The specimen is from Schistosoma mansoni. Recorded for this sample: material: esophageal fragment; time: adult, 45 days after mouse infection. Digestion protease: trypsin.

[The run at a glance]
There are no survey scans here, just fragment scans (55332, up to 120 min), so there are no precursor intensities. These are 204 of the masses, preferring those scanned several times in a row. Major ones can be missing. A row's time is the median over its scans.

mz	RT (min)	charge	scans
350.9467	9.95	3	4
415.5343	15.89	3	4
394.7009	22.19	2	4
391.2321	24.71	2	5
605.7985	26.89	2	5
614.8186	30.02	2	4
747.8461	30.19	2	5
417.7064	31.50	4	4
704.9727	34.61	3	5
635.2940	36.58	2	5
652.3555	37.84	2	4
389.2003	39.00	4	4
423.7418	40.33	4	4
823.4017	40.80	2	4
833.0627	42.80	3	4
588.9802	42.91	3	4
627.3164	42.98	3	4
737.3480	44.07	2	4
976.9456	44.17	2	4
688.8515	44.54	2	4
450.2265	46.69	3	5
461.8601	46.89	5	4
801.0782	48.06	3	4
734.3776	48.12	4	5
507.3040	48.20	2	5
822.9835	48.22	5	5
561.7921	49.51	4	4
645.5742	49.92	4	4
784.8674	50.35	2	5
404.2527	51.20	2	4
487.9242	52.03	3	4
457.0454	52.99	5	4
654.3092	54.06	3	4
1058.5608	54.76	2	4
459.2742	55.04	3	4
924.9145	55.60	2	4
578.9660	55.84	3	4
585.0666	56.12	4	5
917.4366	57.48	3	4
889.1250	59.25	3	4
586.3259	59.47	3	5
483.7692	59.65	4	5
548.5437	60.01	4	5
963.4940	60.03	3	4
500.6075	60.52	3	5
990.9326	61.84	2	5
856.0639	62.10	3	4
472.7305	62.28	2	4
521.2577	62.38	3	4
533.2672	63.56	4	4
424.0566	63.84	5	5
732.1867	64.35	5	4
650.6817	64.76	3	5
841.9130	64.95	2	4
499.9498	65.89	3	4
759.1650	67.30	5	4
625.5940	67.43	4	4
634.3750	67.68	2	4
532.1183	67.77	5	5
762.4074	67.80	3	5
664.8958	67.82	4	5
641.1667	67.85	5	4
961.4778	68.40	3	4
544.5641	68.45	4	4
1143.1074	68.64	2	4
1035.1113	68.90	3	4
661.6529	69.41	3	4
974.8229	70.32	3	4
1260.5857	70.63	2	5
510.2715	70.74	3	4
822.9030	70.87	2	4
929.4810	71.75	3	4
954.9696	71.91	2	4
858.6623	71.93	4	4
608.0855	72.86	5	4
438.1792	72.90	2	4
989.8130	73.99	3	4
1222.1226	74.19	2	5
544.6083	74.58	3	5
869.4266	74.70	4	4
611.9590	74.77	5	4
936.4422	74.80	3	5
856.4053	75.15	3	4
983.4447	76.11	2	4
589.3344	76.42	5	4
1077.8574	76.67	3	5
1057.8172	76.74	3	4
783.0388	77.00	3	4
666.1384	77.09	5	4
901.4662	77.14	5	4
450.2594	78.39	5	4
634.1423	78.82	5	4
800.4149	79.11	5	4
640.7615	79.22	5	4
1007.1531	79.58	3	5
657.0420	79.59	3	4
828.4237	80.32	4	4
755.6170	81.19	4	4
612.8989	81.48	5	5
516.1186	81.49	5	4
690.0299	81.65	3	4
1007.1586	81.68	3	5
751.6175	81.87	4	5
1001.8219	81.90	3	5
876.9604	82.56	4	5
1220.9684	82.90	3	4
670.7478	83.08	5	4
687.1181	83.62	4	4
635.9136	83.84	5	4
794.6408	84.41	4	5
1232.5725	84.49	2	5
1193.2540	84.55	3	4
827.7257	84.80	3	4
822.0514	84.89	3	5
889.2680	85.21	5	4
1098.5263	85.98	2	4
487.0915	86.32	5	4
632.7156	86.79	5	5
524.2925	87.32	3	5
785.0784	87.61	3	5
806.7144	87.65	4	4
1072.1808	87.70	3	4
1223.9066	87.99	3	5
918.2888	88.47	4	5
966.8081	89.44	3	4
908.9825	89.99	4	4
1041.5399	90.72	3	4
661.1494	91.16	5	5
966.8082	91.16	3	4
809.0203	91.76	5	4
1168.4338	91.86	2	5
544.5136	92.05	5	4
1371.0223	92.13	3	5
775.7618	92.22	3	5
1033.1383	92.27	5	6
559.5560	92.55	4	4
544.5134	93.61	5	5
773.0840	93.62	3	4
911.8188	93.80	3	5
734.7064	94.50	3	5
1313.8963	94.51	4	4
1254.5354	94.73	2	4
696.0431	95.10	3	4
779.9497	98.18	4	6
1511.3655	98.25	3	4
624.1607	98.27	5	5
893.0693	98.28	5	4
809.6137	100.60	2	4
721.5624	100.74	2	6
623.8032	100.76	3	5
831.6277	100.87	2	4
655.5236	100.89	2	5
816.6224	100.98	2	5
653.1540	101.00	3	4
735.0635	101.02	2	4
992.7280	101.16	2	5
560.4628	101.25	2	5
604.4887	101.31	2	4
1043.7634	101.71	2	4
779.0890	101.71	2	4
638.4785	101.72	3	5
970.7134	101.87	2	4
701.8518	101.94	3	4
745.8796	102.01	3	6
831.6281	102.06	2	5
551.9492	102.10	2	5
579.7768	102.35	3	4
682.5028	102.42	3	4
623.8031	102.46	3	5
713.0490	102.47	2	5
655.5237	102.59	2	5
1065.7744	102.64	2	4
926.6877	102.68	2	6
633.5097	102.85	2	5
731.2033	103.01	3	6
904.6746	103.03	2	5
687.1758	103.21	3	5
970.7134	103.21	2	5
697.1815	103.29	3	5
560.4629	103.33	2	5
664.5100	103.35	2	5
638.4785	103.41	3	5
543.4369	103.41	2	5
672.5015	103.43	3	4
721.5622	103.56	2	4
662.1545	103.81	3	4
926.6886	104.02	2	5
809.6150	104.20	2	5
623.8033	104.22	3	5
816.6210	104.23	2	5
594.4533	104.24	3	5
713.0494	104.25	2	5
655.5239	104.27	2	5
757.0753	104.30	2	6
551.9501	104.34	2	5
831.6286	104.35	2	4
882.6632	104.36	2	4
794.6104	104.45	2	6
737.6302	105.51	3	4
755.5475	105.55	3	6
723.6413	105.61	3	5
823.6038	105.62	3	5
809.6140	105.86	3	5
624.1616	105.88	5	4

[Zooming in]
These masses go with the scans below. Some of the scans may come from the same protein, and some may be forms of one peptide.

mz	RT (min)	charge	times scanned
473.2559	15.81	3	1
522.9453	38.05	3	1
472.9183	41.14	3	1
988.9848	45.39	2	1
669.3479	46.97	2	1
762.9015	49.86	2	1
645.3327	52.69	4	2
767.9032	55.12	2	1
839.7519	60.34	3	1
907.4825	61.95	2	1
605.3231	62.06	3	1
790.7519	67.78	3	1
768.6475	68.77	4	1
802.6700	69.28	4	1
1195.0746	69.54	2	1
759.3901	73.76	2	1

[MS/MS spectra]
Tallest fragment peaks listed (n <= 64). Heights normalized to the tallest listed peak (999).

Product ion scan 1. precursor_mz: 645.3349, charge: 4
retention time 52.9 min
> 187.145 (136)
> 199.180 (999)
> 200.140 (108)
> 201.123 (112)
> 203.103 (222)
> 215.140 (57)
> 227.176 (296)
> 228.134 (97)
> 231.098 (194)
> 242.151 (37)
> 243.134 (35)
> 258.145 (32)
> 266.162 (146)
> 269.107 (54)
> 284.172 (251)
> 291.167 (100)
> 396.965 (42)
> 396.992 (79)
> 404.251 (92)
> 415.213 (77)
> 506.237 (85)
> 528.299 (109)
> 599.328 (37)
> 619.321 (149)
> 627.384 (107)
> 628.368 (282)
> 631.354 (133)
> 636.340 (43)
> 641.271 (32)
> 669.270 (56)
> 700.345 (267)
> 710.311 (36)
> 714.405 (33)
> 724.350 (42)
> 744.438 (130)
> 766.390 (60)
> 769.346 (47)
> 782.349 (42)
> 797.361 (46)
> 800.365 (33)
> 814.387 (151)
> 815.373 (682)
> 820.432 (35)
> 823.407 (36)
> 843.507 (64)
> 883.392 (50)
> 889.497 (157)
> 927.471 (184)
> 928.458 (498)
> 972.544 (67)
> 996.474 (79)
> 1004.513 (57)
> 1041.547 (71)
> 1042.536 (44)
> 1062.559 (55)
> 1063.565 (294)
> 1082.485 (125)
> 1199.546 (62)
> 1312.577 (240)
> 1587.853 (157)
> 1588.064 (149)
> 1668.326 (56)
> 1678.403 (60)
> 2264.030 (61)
Peaks accounted for: 284.172 = y2 | 415.213 = y3 | 528.299 = y4 | 700.345 = y6 | 814.387 = y7 | 927.471 = y8 | 227.176 = b2 | 266.162 = y2-H2O | 797.361 = y7-NH3 | 199.180 = a2
What it could be:
#1 LITESSNIHNISNNIINGDIMHK at M+1: 45%
#2 LITESSNIHNISNNIIN[Deamidated]GDIMHK: 40%
Source protein: Putative microtubule-associated protein (A0A3Q0KMF7)

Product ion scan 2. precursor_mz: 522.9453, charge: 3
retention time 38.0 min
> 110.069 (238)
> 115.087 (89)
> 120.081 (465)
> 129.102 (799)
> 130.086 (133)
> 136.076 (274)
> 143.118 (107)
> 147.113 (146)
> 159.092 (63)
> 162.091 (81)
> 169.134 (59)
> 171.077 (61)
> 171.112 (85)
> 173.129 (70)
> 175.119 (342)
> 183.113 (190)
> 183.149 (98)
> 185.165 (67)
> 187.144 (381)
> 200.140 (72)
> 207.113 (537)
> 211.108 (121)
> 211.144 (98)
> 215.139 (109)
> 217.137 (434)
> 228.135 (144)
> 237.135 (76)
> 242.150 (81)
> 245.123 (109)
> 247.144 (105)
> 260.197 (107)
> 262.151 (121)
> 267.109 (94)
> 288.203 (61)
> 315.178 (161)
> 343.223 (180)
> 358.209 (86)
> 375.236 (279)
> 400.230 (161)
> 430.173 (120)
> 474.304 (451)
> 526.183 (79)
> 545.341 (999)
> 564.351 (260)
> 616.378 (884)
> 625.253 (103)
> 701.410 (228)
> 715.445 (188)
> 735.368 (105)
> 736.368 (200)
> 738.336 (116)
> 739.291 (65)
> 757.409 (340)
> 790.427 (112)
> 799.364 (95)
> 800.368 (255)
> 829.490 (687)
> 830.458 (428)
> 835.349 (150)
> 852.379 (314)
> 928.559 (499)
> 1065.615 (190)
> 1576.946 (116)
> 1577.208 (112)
Peaks accounted for: 175.119 = y1 | 262.151 = y2 | 375.236 = y3 | 474.304 = y4 | 545.341 = y5 | 616.378 = y6 | 715.445 = y7 | 829.490 = y8 | 928.559 = y9 | 1065.615 = y10 | 228.135 = b2 | 738.336 = b6 | 852.379 = b7 | 245.123 = y2-NH3 | 358.209 = y3-NH3 | 211.108 = b2-NH3 | 835.349 = b7-NH3 | 200.140 = a2 | 143.118 = VA-CO internal | 171.112 = VA internal | 237.135 = HV internal | 242.150 = VAA internal | 526.183 = NNC[Carbamidomethyl]H internal
What it could be:
#1 LNNC[Carbamidomethyl]HVNVAAVISR: 99%
Source protein: Putative microtubule-associated protein (A0A3Q0KMF7)

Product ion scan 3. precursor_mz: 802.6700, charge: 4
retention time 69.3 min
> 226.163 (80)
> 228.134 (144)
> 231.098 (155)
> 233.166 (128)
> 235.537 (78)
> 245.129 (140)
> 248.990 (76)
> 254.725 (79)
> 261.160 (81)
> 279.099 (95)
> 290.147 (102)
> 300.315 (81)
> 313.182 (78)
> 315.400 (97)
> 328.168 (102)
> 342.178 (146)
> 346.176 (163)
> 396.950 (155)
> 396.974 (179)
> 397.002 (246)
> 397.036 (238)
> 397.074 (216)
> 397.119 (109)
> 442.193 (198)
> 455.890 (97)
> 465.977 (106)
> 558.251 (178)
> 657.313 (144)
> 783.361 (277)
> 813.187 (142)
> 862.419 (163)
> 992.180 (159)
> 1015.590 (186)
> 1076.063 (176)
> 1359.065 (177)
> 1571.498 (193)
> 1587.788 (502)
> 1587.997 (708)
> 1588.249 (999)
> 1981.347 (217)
Peaks accounted for: 1015.590 = y9 | 228.134 = b2 | 342.178 = b3 | 783.361 = b7 | 862.419 = b8-H2O
What it could be:
#1 INNPTQDPLPFTVNLPM[Oxidation]HFSNLVGEIKR: 60%
Source protein: Putative microtubule-associated protein (A0A3Q0KMF7), if the peptide is right

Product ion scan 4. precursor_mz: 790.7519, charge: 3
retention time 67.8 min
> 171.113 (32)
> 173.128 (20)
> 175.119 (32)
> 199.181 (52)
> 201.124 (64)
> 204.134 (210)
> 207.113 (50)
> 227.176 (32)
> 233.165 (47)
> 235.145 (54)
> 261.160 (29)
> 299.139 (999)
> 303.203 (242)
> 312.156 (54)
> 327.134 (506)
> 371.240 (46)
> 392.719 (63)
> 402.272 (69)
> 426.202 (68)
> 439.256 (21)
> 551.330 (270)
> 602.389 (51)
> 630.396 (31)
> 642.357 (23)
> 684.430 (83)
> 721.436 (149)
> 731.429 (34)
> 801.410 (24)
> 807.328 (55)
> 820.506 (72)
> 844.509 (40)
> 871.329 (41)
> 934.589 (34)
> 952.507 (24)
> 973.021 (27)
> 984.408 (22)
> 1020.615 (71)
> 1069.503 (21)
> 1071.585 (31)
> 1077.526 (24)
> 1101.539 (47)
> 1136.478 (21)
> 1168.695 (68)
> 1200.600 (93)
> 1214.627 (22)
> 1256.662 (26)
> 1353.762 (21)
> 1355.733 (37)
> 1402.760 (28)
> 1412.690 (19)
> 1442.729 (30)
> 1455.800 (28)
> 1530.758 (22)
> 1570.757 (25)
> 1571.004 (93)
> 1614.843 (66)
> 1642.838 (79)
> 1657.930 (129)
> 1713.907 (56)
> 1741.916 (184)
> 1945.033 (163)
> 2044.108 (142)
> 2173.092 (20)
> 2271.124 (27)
Peaks accounted for: 204.134 = y2 | 303.203 = y3 | 402.272 = y4 | 602.389 = y6 | 731.429 = y7 | 844.509 = y8 | 1402.760 = y13 | 1657.930 = y15 | 1945.033 = y18 | 973.021 = y18++ | 2044.108 = y19 | 327.134 = b2 | 426.202 = b3 | 299.139 = a2 | 171.113 = VA internal | 173.128 = SL-CO internal | 199.181 = LL-CO internal | 201.124 = SL internal | 227.176 = LL internal
What it could be:
#1 YYVATDVRPTC[Carbamidomethyl]SLLESLVVGK: 99%
Source protein: Putative microtubule-associated protein (A0A3Q0KMF7)

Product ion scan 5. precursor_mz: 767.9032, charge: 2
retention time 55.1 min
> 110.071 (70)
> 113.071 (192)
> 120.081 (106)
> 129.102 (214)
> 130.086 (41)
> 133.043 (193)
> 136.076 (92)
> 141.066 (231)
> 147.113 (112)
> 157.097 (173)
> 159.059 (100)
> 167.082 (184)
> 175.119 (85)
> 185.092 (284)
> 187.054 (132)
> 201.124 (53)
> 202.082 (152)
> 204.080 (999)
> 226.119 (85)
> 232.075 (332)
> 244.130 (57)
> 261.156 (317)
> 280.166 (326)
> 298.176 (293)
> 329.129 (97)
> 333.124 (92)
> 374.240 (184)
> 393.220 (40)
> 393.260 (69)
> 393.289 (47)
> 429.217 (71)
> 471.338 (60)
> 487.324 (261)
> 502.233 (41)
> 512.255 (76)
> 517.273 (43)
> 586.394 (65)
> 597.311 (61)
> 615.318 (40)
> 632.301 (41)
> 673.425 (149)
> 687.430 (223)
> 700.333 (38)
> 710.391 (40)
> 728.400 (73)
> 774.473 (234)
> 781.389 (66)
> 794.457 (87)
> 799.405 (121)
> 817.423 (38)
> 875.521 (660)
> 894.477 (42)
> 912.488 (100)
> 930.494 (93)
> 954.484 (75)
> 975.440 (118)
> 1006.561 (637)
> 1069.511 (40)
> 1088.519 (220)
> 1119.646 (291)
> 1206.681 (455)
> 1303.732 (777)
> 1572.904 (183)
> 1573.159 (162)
Peaks accounted for: 147.113 = y1 | 261.156 = y2 | 374.240 = y3 | 487.324 = y4 | 586.394 = y5 | 673.425 = y6 | 774.473 = y7 | 875.521 = y8 | 1006.561 = y9 | 1119.646 = y10 | 1206.681 = y11 | 1303.732 = y12 | 232.075 = b2 | 329.129 = b3 | 129.102 = y1-H2O | 130.086 = y1-NH3 | 244.130 = y2-NH3 | 133.043 = a1 | 204.080 = a2 | 157.097 = PS-CO internal | 167.082 = PS-H2O internal | 185.092 = PS internal | 201.124 = SL internal | 280.166 = PSL-H2O internal | 298.176 = PSL internal | 429.217 = PSLM internal
What it could be:
#1 C[Carbamidomethyl]APSLMTTSVLLNK: 99%
Source protein: Putative microtubule-associated protein (A0A3Q0KMF7)
Looks chimeric with: SNMIIDLDDNEVR (2+), giving 175.119 = y1 | 202.082 = b2 | 333.124 = b3 | 517.273 = y4 | 632.301 = y5 | 975.440 = y8 | 1088.519 = y9

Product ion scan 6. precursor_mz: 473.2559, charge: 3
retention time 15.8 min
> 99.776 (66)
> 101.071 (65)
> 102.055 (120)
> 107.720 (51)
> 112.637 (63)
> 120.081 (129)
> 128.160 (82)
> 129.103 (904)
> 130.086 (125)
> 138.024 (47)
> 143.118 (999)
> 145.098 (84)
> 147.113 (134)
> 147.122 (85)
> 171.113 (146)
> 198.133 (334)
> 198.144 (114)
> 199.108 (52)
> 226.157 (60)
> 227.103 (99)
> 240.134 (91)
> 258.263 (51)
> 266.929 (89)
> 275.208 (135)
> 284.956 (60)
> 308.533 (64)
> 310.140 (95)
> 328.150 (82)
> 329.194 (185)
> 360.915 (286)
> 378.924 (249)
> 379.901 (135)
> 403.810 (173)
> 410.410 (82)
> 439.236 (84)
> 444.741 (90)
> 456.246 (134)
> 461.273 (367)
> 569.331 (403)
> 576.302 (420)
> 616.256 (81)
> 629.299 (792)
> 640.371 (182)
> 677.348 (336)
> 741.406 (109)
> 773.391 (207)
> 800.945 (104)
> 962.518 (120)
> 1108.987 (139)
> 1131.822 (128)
Peaks accounted for: 147.113 = y1 | 275.208 = y2 | 461.273 = y4 | 576.302 = y5 | 677.348 = y6 | 962.518 = y9 | 226.157 = b2 | 456.246 = b4 | 569.331 = b5 | 640.371 = b6 | 129.103 = y1-H2O | 130.086 = y1-NH3 | 310.140 = PET-H2O internal | 328.150 = PET internal | 102.055 = E immonium
What it could be:
#1 KPETIATTN[Deamidated]GEKK: 99%
Source protein: Putative microtubule-associated protein (A0A3Q0KMF7)

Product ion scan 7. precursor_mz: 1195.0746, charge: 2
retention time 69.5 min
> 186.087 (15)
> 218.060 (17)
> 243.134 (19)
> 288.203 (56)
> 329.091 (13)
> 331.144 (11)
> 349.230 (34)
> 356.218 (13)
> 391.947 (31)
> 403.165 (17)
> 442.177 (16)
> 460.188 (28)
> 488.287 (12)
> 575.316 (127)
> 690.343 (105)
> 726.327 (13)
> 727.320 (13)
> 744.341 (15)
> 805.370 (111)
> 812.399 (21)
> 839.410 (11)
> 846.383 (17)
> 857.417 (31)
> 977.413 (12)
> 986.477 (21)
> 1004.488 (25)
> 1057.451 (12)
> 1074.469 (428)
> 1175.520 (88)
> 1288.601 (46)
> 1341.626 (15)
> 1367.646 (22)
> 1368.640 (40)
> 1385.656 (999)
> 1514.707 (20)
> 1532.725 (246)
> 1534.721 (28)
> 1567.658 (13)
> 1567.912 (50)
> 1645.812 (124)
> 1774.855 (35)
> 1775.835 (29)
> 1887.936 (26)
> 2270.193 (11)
Peaks accounted for: 288.203 = y2 | 488.287 = y4 | 575.316 = y5 | 690.343 = y6 | 805.370 = y7 | 977.413 = y9 | 1074.469 = y10 | 1175.520 = y11 | 1288.601 = y12 | 1385.656 = y13 | 1532.725 = y14 | 1645.812 = y15 | 1774.855 = y16 | 1887.936 = y17 | 744.341 = b7 | 857.417 = b8 | 1004.488 = b9 | 1057.451 = y10-NH3 | 1367.646 = y13-H2O | 1368.640 = y13-NH3 | 1514.707 = y14-H2O | 726.327 = b7-H2O | 839.410 = b8-H2O | 986.477 = b9-H2O | 186.087 = GQ internal | 218.060 = GC[Carbamidomethyl] internal | 243.134 = LE internal | 331.144 = GC[Carbamidomethyl]L internal | 356.218 = LEL internal | 403.165 = C[Carbamidomethyl]LE internal | 460.188 = GC[Carbamidomethyl]LE internal
What it could be:
#1 VGQGC[Carbamidomethyl]LELFPLTPGDDDSAELR: 99%
Source protein: Putative microtubule-associated protein (A0A3Q0KMF7)

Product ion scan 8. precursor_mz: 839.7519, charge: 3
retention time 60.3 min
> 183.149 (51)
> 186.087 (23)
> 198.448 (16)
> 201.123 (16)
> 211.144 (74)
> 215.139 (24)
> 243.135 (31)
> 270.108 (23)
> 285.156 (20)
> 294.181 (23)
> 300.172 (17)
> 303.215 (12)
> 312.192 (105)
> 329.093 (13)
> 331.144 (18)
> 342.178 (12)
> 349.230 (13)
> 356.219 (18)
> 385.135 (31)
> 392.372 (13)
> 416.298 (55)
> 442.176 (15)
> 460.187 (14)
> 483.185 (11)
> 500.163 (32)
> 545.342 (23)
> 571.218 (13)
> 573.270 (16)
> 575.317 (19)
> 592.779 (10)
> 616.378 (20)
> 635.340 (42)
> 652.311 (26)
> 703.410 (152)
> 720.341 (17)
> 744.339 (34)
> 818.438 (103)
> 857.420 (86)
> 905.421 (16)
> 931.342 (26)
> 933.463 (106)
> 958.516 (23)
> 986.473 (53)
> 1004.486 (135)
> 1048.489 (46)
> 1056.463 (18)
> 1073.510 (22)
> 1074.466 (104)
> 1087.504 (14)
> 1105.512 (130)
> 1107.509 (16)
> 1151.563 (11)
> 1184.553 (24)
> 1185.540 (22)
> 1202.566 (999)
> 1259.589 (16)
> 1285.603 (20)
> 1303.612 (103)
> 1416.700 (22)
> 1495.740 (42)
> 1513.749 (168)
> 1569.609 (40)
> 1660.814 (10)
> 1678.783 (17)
Against scan 7, the neutral mass is about 128.10 Da heavier. Shared peaks include that scan's b7, b8 and b9. Moved by the same mass: that scan's y2 to 416.298 (y3 here), y4 to 616.378 (y5 here), y5 to 703.410 (y6 here), y6 to 818.438 (y7 here), y7 to 933.463 (y8 here).
Peaks accounted for: 303.215 = y2 | 416.298 = y3 | 545.342 = y4 | 616.378 = y5 | 703.410 = y6 | 818.438 = y7 | 933.463 = y8 | 1048.489 = y9 | 1105.512 = y10 | 1202.566 = y11 | 1303.612 = y12 | 652.311 = y12++ | 1416.700 = y13 | 1513.749 = y14 | 1660.814 = y15 | 285.156 = b3 | 342.178 = b4 | 744.339 = b7 | 857.420 = b8 | 1004.486 = b9 | 1087.504 = y10-H2O | 1184.553 = y11-H2O | 1185.540 = y11-NH3 | 592.779 = y11-H2O++ | 1285.603 = y12-H2O | 1495.740 = y14-H2O | 986.473 = b9-H2O | 183.149 = PL-CO internal | 186.087 = GQ internal | 211.144 = PL internal | 215.139 = LT internal | 243.135 = LE internal | 270.108 = PGD internal | 294.181 = PLT-H2O internal | 312.192 = PLT internal | 331.144 = GC[Carbamidomethyl]L internal | 356.219 = LEL internal | 385.135 = PGDD internal | 460.187 = GC[Carbamidomethyl]LE internal | 500.163 = PGDDD internal
What it could be:
#1 VGQGC[Carbamidomethyl]LELFPLTPGDDDSAELRK: 99%
Source protein: Putative microtubule-associated protein (A0A3Q0KMF7)

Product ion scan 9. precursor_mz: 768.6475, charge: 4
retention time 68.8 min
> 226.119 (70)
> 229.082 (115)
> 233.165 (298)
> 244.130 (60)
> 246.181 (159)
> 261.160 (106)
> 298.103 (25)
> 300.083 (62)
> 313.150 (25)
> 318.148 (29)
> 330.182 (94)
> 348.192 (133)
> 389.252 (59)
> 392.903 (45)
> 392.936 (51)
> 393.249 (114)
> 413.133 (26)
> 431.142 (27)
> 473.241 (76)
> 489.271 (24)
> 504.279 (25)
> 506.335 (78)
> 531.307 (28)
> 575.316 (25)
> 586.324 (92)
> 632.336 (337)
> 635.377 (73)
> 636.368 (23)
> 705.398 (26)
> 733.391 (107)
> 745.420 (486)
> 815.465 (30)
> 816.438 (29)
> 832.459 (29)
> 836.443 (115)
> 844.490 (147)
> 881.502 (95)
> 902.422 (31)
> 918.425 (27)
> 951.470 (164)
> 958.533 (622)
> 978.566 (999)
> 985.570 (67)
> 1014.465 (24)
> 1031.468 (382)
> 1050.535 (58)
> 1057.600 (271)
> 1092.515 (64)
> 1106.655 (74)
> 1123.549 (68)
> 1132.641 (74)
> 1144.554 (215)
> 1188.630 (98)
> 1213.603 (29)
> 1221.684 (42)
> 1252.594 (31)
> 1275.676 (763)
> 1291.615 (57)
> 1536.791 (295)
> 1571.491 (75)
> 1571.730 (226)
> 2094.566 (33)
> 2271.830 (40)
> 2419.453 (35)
Peaks accounted for: 636.368 = y4 | 836.443 = y6 | 951.470 = y7 | 1050.535 = y8 | 1213.603 = y9 | 815.465 = b7 | 985.570 = b9 | 1132.641 = b10
What it could be:
#1 VKPIYVDVAFLPGSGNSNYVDAEWFKR: 90%
Source protein: Putative microtubule-associated protein (A0A3Q0KMF7)
Looks chimeric with: FISMVNVLGADTLR (2+), giving 261.160 = b2 | 348.192 = b3 | 389.252 = y3 | 504.279 = y4 | 575.316 = y5 | 632.336 = y6 | 745.420 = y7 | 844.490 = y8 | 958.533 = y9 | 1057.600 = y10 | 1275.676 = y12

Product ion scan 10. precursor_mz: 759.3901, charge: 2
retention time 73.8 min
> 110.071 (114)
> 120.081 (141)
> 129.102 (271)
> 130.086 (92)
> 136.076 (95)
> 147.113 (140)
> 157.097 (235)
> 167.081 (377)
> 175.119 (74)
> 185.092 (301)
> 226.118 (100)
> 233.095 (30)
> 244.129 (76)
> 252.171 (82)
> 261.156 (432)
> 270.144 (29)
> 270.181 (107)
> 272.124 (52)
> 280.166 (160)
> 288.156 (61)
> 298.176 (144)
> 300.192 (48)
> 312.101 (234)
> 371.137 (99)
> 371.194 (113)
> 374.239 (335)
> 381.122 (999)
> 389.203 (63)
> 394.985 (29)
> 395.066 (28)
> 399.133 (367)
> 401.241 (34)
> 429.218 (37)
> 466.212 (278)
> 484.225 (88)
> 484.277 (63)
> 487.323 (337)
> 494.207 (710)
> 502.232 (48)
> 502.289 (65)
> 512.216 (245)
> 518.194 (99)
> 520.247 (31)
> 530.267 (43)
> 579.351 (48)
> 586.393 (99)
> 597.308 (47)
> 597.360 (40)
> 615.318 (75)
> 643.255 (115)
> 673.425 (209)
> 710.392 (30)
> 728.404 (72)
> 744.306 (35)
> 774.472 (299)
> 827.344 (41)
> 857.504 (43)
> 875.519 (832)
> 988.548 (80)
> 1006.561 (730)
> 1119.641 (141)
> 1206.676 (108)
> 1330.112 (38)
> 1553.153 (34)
Relative to scan 5, the neutral mass is about 17.03 Da lighter. The peaks in common include scan 5's y4, y5, y6, y7, y8, y9, y10 and y11. Shifted by that mass: that scan's b3 to 312.101.
Peaks accounted for: 147.113 = y1 | 261.156 = y2 | 374.239 = y3 | 487.323 = y4 | 586.393 = y5 | 673.425 = y6 | 774.472 = y7 | 875.519 = y8 | 1006.561 = y9 | 1119.641 = y10 | 1206.676 = y11 | 312.101 = b3 | 399.133 = b4 | 512.216 = b5 | 643.255 = b6 | 744.306 = b7 | 129.102 = y1-H2O | 130.086 = y1-NH3 | 244.129 = y2-NH3 | 857.504 = y8-H2O | 988.548 = y9-H2O | 381.122 = b4-H2O | 494.207 = b5-H2O | 827.344 = b8-H2O | 371.137 = a4 | 484.225 = a5 | 157.097 = PS-CO internal | 167.081 = PS-H2O internal | 185.092 = PS internal | 233.095 = MT internal | 270.144 = TSV-H2O internal | 280.166 = PSL-H2O internal | 288.156 = TSV internal | 298.176 = PSL internal | 300.192 = SVL internal | 389.203 = TTSV internal | 401.241 = TSVL internal | 429.218 = PSLM internal | 530.267 = PSLMT internal
What it could be:
#1 C[Pyro-carbamidomethyl]APSLMTTSVLLNK: 70%
Source protein: Putative microtubule-associated protein (A0A3Q0KMF7), if the peptide is right

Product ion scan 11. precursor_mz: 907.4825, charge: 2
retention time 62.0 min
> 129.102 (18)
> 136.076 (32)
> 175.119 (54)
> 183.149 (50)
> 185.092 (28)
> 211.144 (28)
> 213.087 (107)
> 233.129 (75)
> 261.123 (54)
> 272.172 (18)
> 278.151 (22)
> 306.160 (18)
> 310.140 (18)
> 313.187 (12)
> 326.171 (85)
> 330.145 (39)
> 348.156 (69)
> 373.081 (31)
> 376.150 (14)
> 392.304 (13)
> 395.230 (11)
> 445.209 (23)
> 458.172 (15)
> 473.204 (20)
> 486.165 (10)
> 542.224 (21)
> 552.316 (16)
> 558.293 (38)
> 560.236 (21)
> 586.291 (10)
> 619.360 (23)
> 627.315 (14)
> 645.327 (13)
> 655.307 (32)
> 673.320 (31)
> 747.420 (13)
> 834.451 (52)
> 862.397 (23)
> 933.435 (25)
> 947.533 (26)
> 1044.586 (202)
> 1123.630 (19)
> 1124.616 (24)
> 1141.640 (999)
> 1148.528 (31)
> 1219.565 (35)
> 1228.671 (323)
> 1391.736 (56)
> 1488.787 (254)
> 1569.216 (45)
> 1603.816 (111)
Peaks accounted for: 175.119 = y1 | 306.160 = y2 | 619.360 = y5 | 747.420 = y6 | 834.451 = y7 | 947.533 = y8 | 1044.586 = y9 | 1141.640 = y10 | 1228.671 = y11 | 1391.736 = y12 | 1488.787 = y13 | 1603.816 = y14 | 211.144 = b2 | 326.171 = b3 | 586.291 = b5 | 673.320 = b6 | 1123.630 = y10-H2O | 1124.616 = y10-NH3 | 655.307 = b6-H2O | 183.149 = a2 | 558.293 = a5 | 645.327 = a6 | 185.092 = SP internal | 213.087 = PD internal | 233.129 = PY-CO internal | 261.123 = PY internal | 310.140 = PDP internal | 330.145 = PYS-H2O internal | 348.156 = PYS internal | 376.150 = DPY internal | 395.230 = SPPL internal | 445.209 = PYSP internal | 473.204 = PDPY internal | 560.236 = PDPYS internal | 136.076 = Y immonium
What it could be:
#1 LPDPYSPPLSQTLVMR: 99%
Source protein: Putative microtubule-associated protein (A0A3Q0KMF7)

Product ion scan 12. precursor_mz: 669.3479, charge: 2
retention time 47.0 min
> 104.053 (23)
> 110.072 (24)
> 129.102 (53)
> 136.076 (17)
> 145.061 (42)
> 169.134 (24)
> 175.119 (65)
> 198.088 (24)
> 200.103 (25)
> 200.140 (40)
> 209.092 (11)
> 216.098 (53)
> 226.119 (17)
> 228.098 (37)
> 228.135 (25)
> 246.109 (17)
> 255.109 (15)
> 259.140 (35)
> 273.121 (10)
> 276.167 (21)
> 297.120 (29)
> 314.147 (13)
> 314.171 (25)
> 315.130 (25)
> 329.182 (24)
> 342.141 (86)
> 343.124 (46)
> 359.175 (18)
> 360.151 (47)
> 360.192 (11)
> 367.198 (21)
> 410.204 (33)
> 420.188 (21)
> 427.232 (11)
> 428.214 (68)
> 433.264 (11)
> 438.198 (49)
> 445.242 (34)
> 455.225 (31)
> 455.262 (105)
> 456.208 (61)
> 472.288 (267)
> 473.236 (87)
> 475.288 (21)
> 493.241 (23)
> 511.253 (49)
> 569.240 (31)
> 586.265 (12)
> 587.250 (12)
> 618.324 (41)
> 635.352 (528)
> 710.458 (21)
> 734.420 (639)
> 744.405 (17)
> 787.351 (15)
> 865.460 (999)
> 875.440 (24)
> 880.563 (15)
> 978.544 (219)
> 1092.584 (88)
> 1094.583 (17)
Peaks accounted for: 175.119 = y1 | 276.167 = y2 | 472.288 = y4 | 635.352 = y5 | 734.420 = y6 | 865.460 = y7 | 978.544 = y8 | 1092.584 = y9 | 145.061 = b2 | 246.109 = b3 | 360.151 = b4 | 473.236 = b5 | 259.140 = y2-NH3 | 455.262 = y4-NH3 | 618.324 = y5-NH3 | 228.098 = b3-H2O | 342.141 = b4-H2O | 343.124 = b4-NH3 | 455.225 = b5-H2O | 456.208 = b5-NH3 | 586.265 = b6-H2O | 587.250 = b6-NH3 | 445.242 = a5 | 198.088 = TN-H2O internal | 200.140 = NL-CO internal | 216.098 = TN internal | 228.135 = NL internal | 255.109 = GTN-H2O internal | 273.121 = GTN internal | 329.182 = TNL internal | 359.175 = NLM internal | 360.192 = VYP internal | 104.053 = M immonium | 136.076 = Y immonium
What it could be:
#1 SGTNLMVYPVTR: 99%
Source protein: Putative microtubule-associated protein (A0A3Q0KMF7)

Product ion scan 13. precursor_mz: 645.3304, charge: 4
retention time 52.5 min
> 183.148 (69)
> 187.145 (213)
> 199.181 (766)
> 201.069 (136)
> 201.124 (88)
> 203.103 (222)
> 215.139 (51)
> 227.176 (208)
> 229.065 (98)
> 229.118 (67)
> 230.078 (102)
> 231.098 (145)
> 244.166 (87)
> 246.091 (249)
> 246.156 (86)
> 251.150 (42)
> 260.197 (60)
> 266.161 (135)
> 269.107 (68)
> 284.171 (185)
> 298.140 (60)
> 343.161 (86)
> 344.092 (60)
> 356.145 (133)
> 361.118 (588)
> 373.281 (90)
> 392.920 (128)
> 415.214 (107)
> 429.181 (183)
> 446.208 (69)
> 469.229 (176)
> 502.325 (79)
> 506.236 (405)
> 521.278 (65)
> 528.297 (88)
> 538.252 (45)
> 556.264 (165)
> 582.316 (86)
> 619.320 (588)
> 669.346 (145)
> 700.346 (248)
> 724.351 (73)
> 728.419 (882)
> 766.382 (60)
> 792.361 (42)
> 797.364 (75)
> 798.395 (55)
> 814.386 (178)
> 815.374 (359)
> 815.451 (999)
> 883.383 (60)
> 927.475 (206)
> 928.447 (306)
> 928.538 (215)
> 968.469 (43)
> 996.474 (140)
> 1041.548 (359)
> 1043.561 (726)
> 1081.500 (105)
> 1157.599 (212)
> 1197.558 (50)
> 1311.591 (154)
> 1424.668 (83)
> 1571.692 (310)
Peaks accounted for: 284.171 = y2 | 415.214 = y3 | 528.297 = y4 | 700.346 = y6 | 815.374 = y7 | 928.447 = y8 | 1041.548 = y9 | 521.278 = y9++ | 227.176 = b2 | 266.161 = y2-H2O | 797.364 = y7-H2O | 199.181 = a2
What it could be:
#1 LITESSNIHNISNNIIN[Deamidated]GDIMHK: 80%
Source protein: Putative microtubule-associated protein (A0A3Q0KMF7), if the peptide is right

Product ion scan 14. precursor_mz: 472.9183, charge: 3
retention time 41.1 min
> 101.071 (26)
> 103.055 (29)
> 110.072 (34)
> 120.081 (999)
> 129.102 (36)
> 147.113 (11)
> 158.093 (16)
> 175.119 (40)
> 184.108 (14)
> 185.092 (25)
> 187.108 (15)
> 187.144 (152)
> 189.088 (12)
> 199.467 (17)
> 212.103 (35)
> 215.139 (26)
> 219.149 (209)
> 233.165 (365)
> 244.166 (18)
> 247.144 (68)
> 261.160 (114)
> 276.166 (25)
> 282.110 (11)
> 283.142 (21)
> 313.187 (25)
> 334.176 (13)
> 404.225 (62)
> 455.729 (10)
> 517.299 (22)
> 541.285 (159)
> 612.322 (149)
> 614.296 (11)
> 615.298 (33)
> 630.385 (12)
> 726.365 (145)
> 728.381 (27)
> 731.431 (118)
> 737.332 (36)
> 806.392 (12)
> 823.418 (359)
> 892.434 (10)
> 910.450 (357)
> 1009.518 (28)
Peaks accounted for: 175.119 = y1 | 276.166 = y2 | 404.225 = y3 | 541.285 = y4 | 612.322 = y5 | 726.365 = y6 | 823.418 = y7 | 910.450 = y8 | 455.729 = y8++ | 1009.518 = y9 | 261.160 = b2 | 158.093 = y1-NH3 | 806.392 = y7-NH3 | 892.434 = y8-H2O | 233.165 = a2 | 184.108 = PN-CO internal | 185.092 = SP internal | 187.108 = VS internal | 212.103 = PN internal | 219.149 = FV-CO internal | 247.144 = FV internal | 283.142 = PNA internal | 334.176 = FVS internal | 101.071 = Q immonium | 110.072 = H immonium | 120.081 = F immonium
What it could be:
#1 FLFVSPNAHQTR: 99%
Source protein: Putative microtubule-associated protein (A0A3Q0KMF7)

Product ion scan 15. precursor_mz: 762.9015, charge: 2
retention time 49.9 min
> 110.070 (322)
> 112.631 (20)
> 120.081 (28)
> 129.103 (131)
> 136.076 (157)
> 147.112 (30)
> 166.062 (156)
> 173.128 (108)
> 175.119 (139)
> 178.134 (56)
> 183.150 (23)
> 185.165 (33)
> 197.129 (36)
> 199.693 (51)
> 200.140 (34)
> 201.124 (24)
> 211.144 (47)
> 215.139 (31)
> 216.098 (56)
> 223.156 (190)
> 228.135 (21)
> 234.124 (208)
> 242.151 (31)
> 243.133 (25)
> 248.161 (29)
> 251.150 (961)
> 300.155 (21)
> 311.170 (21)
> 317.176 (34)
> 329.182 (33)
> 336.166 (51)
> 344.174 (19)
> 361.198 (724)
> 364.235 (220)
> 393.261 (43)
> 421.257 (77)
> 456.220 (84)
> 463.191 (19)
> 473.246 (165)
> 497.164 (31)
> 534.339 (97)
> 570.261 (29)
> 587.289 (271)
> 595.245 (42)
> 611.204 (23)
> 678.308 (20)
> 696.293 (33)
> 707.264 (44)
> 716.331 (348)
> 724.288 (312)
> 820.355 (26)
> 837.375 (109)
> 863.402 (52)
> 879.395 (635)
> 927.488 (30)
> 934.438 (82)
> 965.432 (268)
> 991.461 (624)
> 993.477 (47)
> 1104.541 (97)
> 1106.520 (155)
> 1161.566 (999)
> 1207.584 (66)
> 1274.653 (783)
Peaks accounted for: 175.119 = y1 | 361.198 = y2 | 863.402 = y8 | 934.438 = y9 | 991.461 = y10 | 1104.541 = y11 | 1161.566 = y12 | 1274.653 = y13 | 251.150 = b2 | 364.235 = b3 | 421.257 = b4 | 534.339 = b5 | 344.174 = y2-NH3 | 223.156 = a2 | 393.261 = a4 | 242.151 = IGA internal | 110.070 = H immonium
What it could be:
#1 LHIGIGAVSSGGDWR: 99%
Source protein: Putative microtubule-associated protein (A0A3Q0KMF7)
Looks chimeric with: LNHDDELQLTNLYENPNSR (3+), giving 228.135 = b2 | 473.246 = y4 | 587.289 = y5 | 595.245 = b5 | 716.331 = y6 | 724.288 = b6 | 837.375 = b7 | 879.395 = y7 | 965.432 = b8 | 1106.520 = y9

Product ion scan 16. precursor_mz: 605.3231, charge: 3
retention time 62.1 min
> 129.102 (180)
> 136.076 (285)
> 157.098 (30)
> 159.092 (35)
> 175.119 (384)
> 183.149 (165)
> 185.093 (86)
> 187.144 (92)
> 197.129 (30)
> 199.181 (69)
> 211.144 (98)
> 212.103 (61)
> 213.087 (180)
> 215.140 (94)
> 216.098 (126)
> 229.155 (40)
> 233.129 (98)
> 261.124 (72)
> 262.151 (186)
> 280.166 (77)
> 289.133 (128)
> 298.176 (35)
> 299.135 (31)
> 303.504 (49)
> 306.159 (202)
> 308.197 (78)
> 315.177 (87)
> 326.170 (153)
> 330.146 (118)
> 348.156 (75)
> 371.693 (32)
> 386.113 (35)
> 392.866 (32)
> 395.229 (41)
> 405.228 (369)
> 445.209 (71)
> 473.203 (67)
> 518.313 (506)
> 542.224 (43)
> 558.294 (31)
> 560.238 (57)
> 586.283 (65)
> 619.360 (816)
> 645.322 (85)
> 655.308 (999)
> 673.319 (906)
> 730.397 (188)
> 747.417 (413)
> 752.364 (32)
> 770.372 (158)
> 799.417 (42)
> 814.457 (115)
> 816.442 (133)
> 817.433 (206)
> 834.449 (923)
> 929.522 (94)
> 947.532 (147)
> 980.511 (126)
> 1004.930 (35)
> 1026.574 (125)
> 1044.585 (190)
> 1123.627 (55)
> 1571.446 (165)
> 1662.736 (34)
Same neutral mass as scan 11, at another charge and at about the same time. The peaks in common include that scan's b6, y1, y2, y5, y6, y7, y8 and y9.
Peaks accounted for: 175.119 = y1 | 306.159 = y2 | 405.228 = y3 | 518.313 = y4 | 619.360 = y5 | 747.417 = y6 | 834.449 = y7 | 947.532 = y8 | 1044.585 = y9 | 211.144 = b2 | 326.170 = b3 | 586.283 = b5 | 673.319 = b6 | 770.372 = b7 | 980.511 = b9 | 289.133 = y2-NH3 | 730.397 = y6-NH3 | 816.442 = y7-H2O | 817.433 = y7-NH3 | 929.522 = y8-H2O | 1026.574 = y9-H2O | 1123.627 = y10-H2O | 655.308 = b6-H2O | 752.364 = b7-H2O | 183.149 = a2 | 298.176 = a3 | 558.294 = a5 | 645.322 = a6 | 157.098 = SP-CO internal | 185.093 = SP internal | 187.144 = TL-CO internal | 197.129 = TL-H2O internal | 213.087 = PD internal | 215.140 = TL internal | 216.098 = SQ internal | 233.129 = PY-CO internal | 261.124 = PY internal | 308.197 = PPL internal | 330.146 = PYS-H2O internal | 348.156 = PYS internal | 395.229 = SPPL internal | 445.209 = PYSP internal | 473.203 = PDPY internal | 560.238 = PDPYS internal | 136.076 = Y immonium
What it could be:
#1 LPDPYSPPLSQTLVMR: 98%
Source protein: Putative microtubule-associated protein (A0A3Q0KMF7)

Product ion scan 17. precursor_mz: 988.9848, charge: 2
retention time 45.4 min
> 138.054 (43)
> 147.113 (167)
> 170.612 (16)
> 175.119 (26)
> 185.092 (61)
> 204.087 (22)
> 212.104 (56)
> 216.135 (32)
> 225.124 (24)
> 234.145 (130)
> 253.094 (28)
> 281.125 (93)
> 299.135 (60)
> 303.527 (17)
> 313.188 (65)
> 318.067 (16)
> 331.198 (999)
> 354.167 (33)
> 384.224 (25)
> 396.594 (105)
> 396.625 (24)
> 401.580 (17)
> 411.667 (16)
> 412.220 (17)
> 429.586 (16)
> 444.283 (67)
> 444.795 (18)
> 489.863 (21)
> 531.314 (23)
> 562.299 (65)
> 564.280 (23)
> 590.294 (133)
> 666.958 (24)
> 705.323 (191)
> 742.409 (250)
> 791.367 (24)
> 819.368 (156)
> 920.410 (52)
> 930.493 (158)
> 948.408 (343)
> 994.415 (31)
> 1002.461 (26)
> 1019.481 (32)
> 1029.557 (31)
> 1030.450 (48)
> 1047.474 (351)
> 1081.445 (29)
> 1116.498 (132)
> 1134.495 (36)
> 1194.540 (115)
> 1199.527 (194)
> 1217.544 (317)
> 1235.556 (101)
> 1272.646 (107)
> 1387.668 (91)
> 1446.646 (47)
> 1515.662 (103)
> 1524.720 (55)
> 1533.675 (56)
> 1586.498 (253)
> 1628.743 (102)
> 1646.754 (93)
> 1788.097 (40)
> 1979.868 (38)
Peaks accounted for: 147.113 = y1 | 234.145 = y2 | 331.198 = y3 | 444.283 = y4 | 531.314 = y5 | 742.409 = y7 | 930.493 = y9 | 1029.557 = y10 | 1272.646 = y12 | 1387.668 = y13 | 1524.720 = y14 | 225.124 = b2 | 354.167 = b3 | 590.294 = b5 | 705.323 = b6 | 819.368 = b7 | 948.408 = b8 | 1047.474 = b9 | 1134.495 = b10 | 1235.556 = b11 | 1446.646 = b13 | 1533.675 = b14 | 1646.754 = b15 | 216.135 = y2-H2O | 313.188 = y3-H2O | 1030.450 = b9-NH3 | 1116.498 = b10-H2O | 1217.544 = b11-H2O | 1515.662 = b14-H2O | 1628.743 = b15-H2O | 562.299 = a5 | 791.367 = a7 | 920.410 = a8 | 1019.481 = a9 | 185.092 = PS internal | 212.104 = PN internal | 253.094 = HD internal | 281.125 = PNS-H2O internal | 299.135 = PNS internal | 412.220 = PNSL internal
What it could be:
#1 [Gln->pyro-Glu]-QLEVHDNEVSTPNSLPSK: 99%
Source protein: Putative microtubule-associated protein (A0A3Q0KMF7)

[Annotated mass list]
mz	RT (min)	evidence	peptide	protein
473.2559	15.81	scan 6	KPETIATTN[Deamidated]GEKK	Putative microtubule-associated protein (A0A3Q0KMF7)
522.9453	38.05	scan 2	LNNC[Carbamidomethyl]HVNVAAVISR	Putative microtubule-associated protein (A0A3Q0KMF7)
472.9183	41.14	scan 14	FLFVSPNAHQTR	Putative microtubule-associated protein (A0A3Q0KMF7)
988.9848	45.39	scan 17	[Gln->pyro-Glu]-QLEVHDNEVSTPNSLPSK	Putative microtubule-associated protein (A0A3Q0KMF7)
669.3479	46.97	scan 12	SGTNLMVYPVTR	Putative microtubule-associated protein (A0A3Q0KMF7)
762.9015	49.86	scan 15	LHIGIGAVSSGGDWR	Putative microtubule-associated protein (A0A3Q0KMF7)
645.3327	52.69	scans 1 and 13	LITESSNIHNISNNIIN[Deamidated]GDIMHK (uncertain)	Putative microtubule-associated protein (A0A3Q0KMF7), if the peptide is right
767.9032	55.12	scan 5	C[Carbamidomethyl]APSLMTTSVLLNK	Putative microtubule-associated protein (A0A3Q0KMF7)
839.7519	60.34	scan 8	VGQGC[Carbamidomethyl]LELFPLTPGDDDSAELRK	Putative microtubule-associated protein (A0A3Q0KMF7)
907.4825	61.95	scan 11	LPDPYSPPLSQTLVMR	Putative microtubule-associated protein (A0A3Q0KMF7)
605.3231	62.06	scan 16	LPDPYSPPLSQTLVMR	Putative microtubule-associated protein (A0A3Q0KMF7)
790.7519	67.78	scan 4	YYVATDVRPTC[Carbamidomethyl]SLLESLVVGK	Putative microtubule-associated protein (A0A3Q0KMF7)
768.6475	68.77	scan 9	VKPIYVDVAFLPGSGNSNYVDAEWFKR	Putative microtubule-associated protein (A0A3Q0KMF7)
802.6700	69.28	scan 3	INNPTQDPLPFTVNLPM[Oxidation]HFSNLVGEIKR (uncertain)	Putative microtubule-associated protein (A0A3Q0KMF7), if the peptide is right
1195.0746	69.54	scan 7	VGQGC[Carbamidomethyl]LELFPLTPGDDDSAELR	Putative microtubule-associated protein (A0A3Q0KMF7)
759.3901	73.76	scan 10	C[Pyro-carbamidomethyl]APSLMTTSVLLNK (uncertain)	Putative microtubule-associated protein (A0A3Q0KMF7), if the peptide is right

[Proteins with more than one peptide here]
- Scans 1, 2, 4, 5, 6, 7, 8, 9, 11, 12, 14, 15, 16 and 17: 13 peptides of Putative microtubule-associated protein (A0A3Q0KMF7). These scans cover residues 155-169, 226-241, 372-383, 400-422, 430-443, 477-488, 620-660, 765-777, 849-875, 880-900 and 934-947 of its 975 residues. Scans 3, 10 and 13 may belong here too.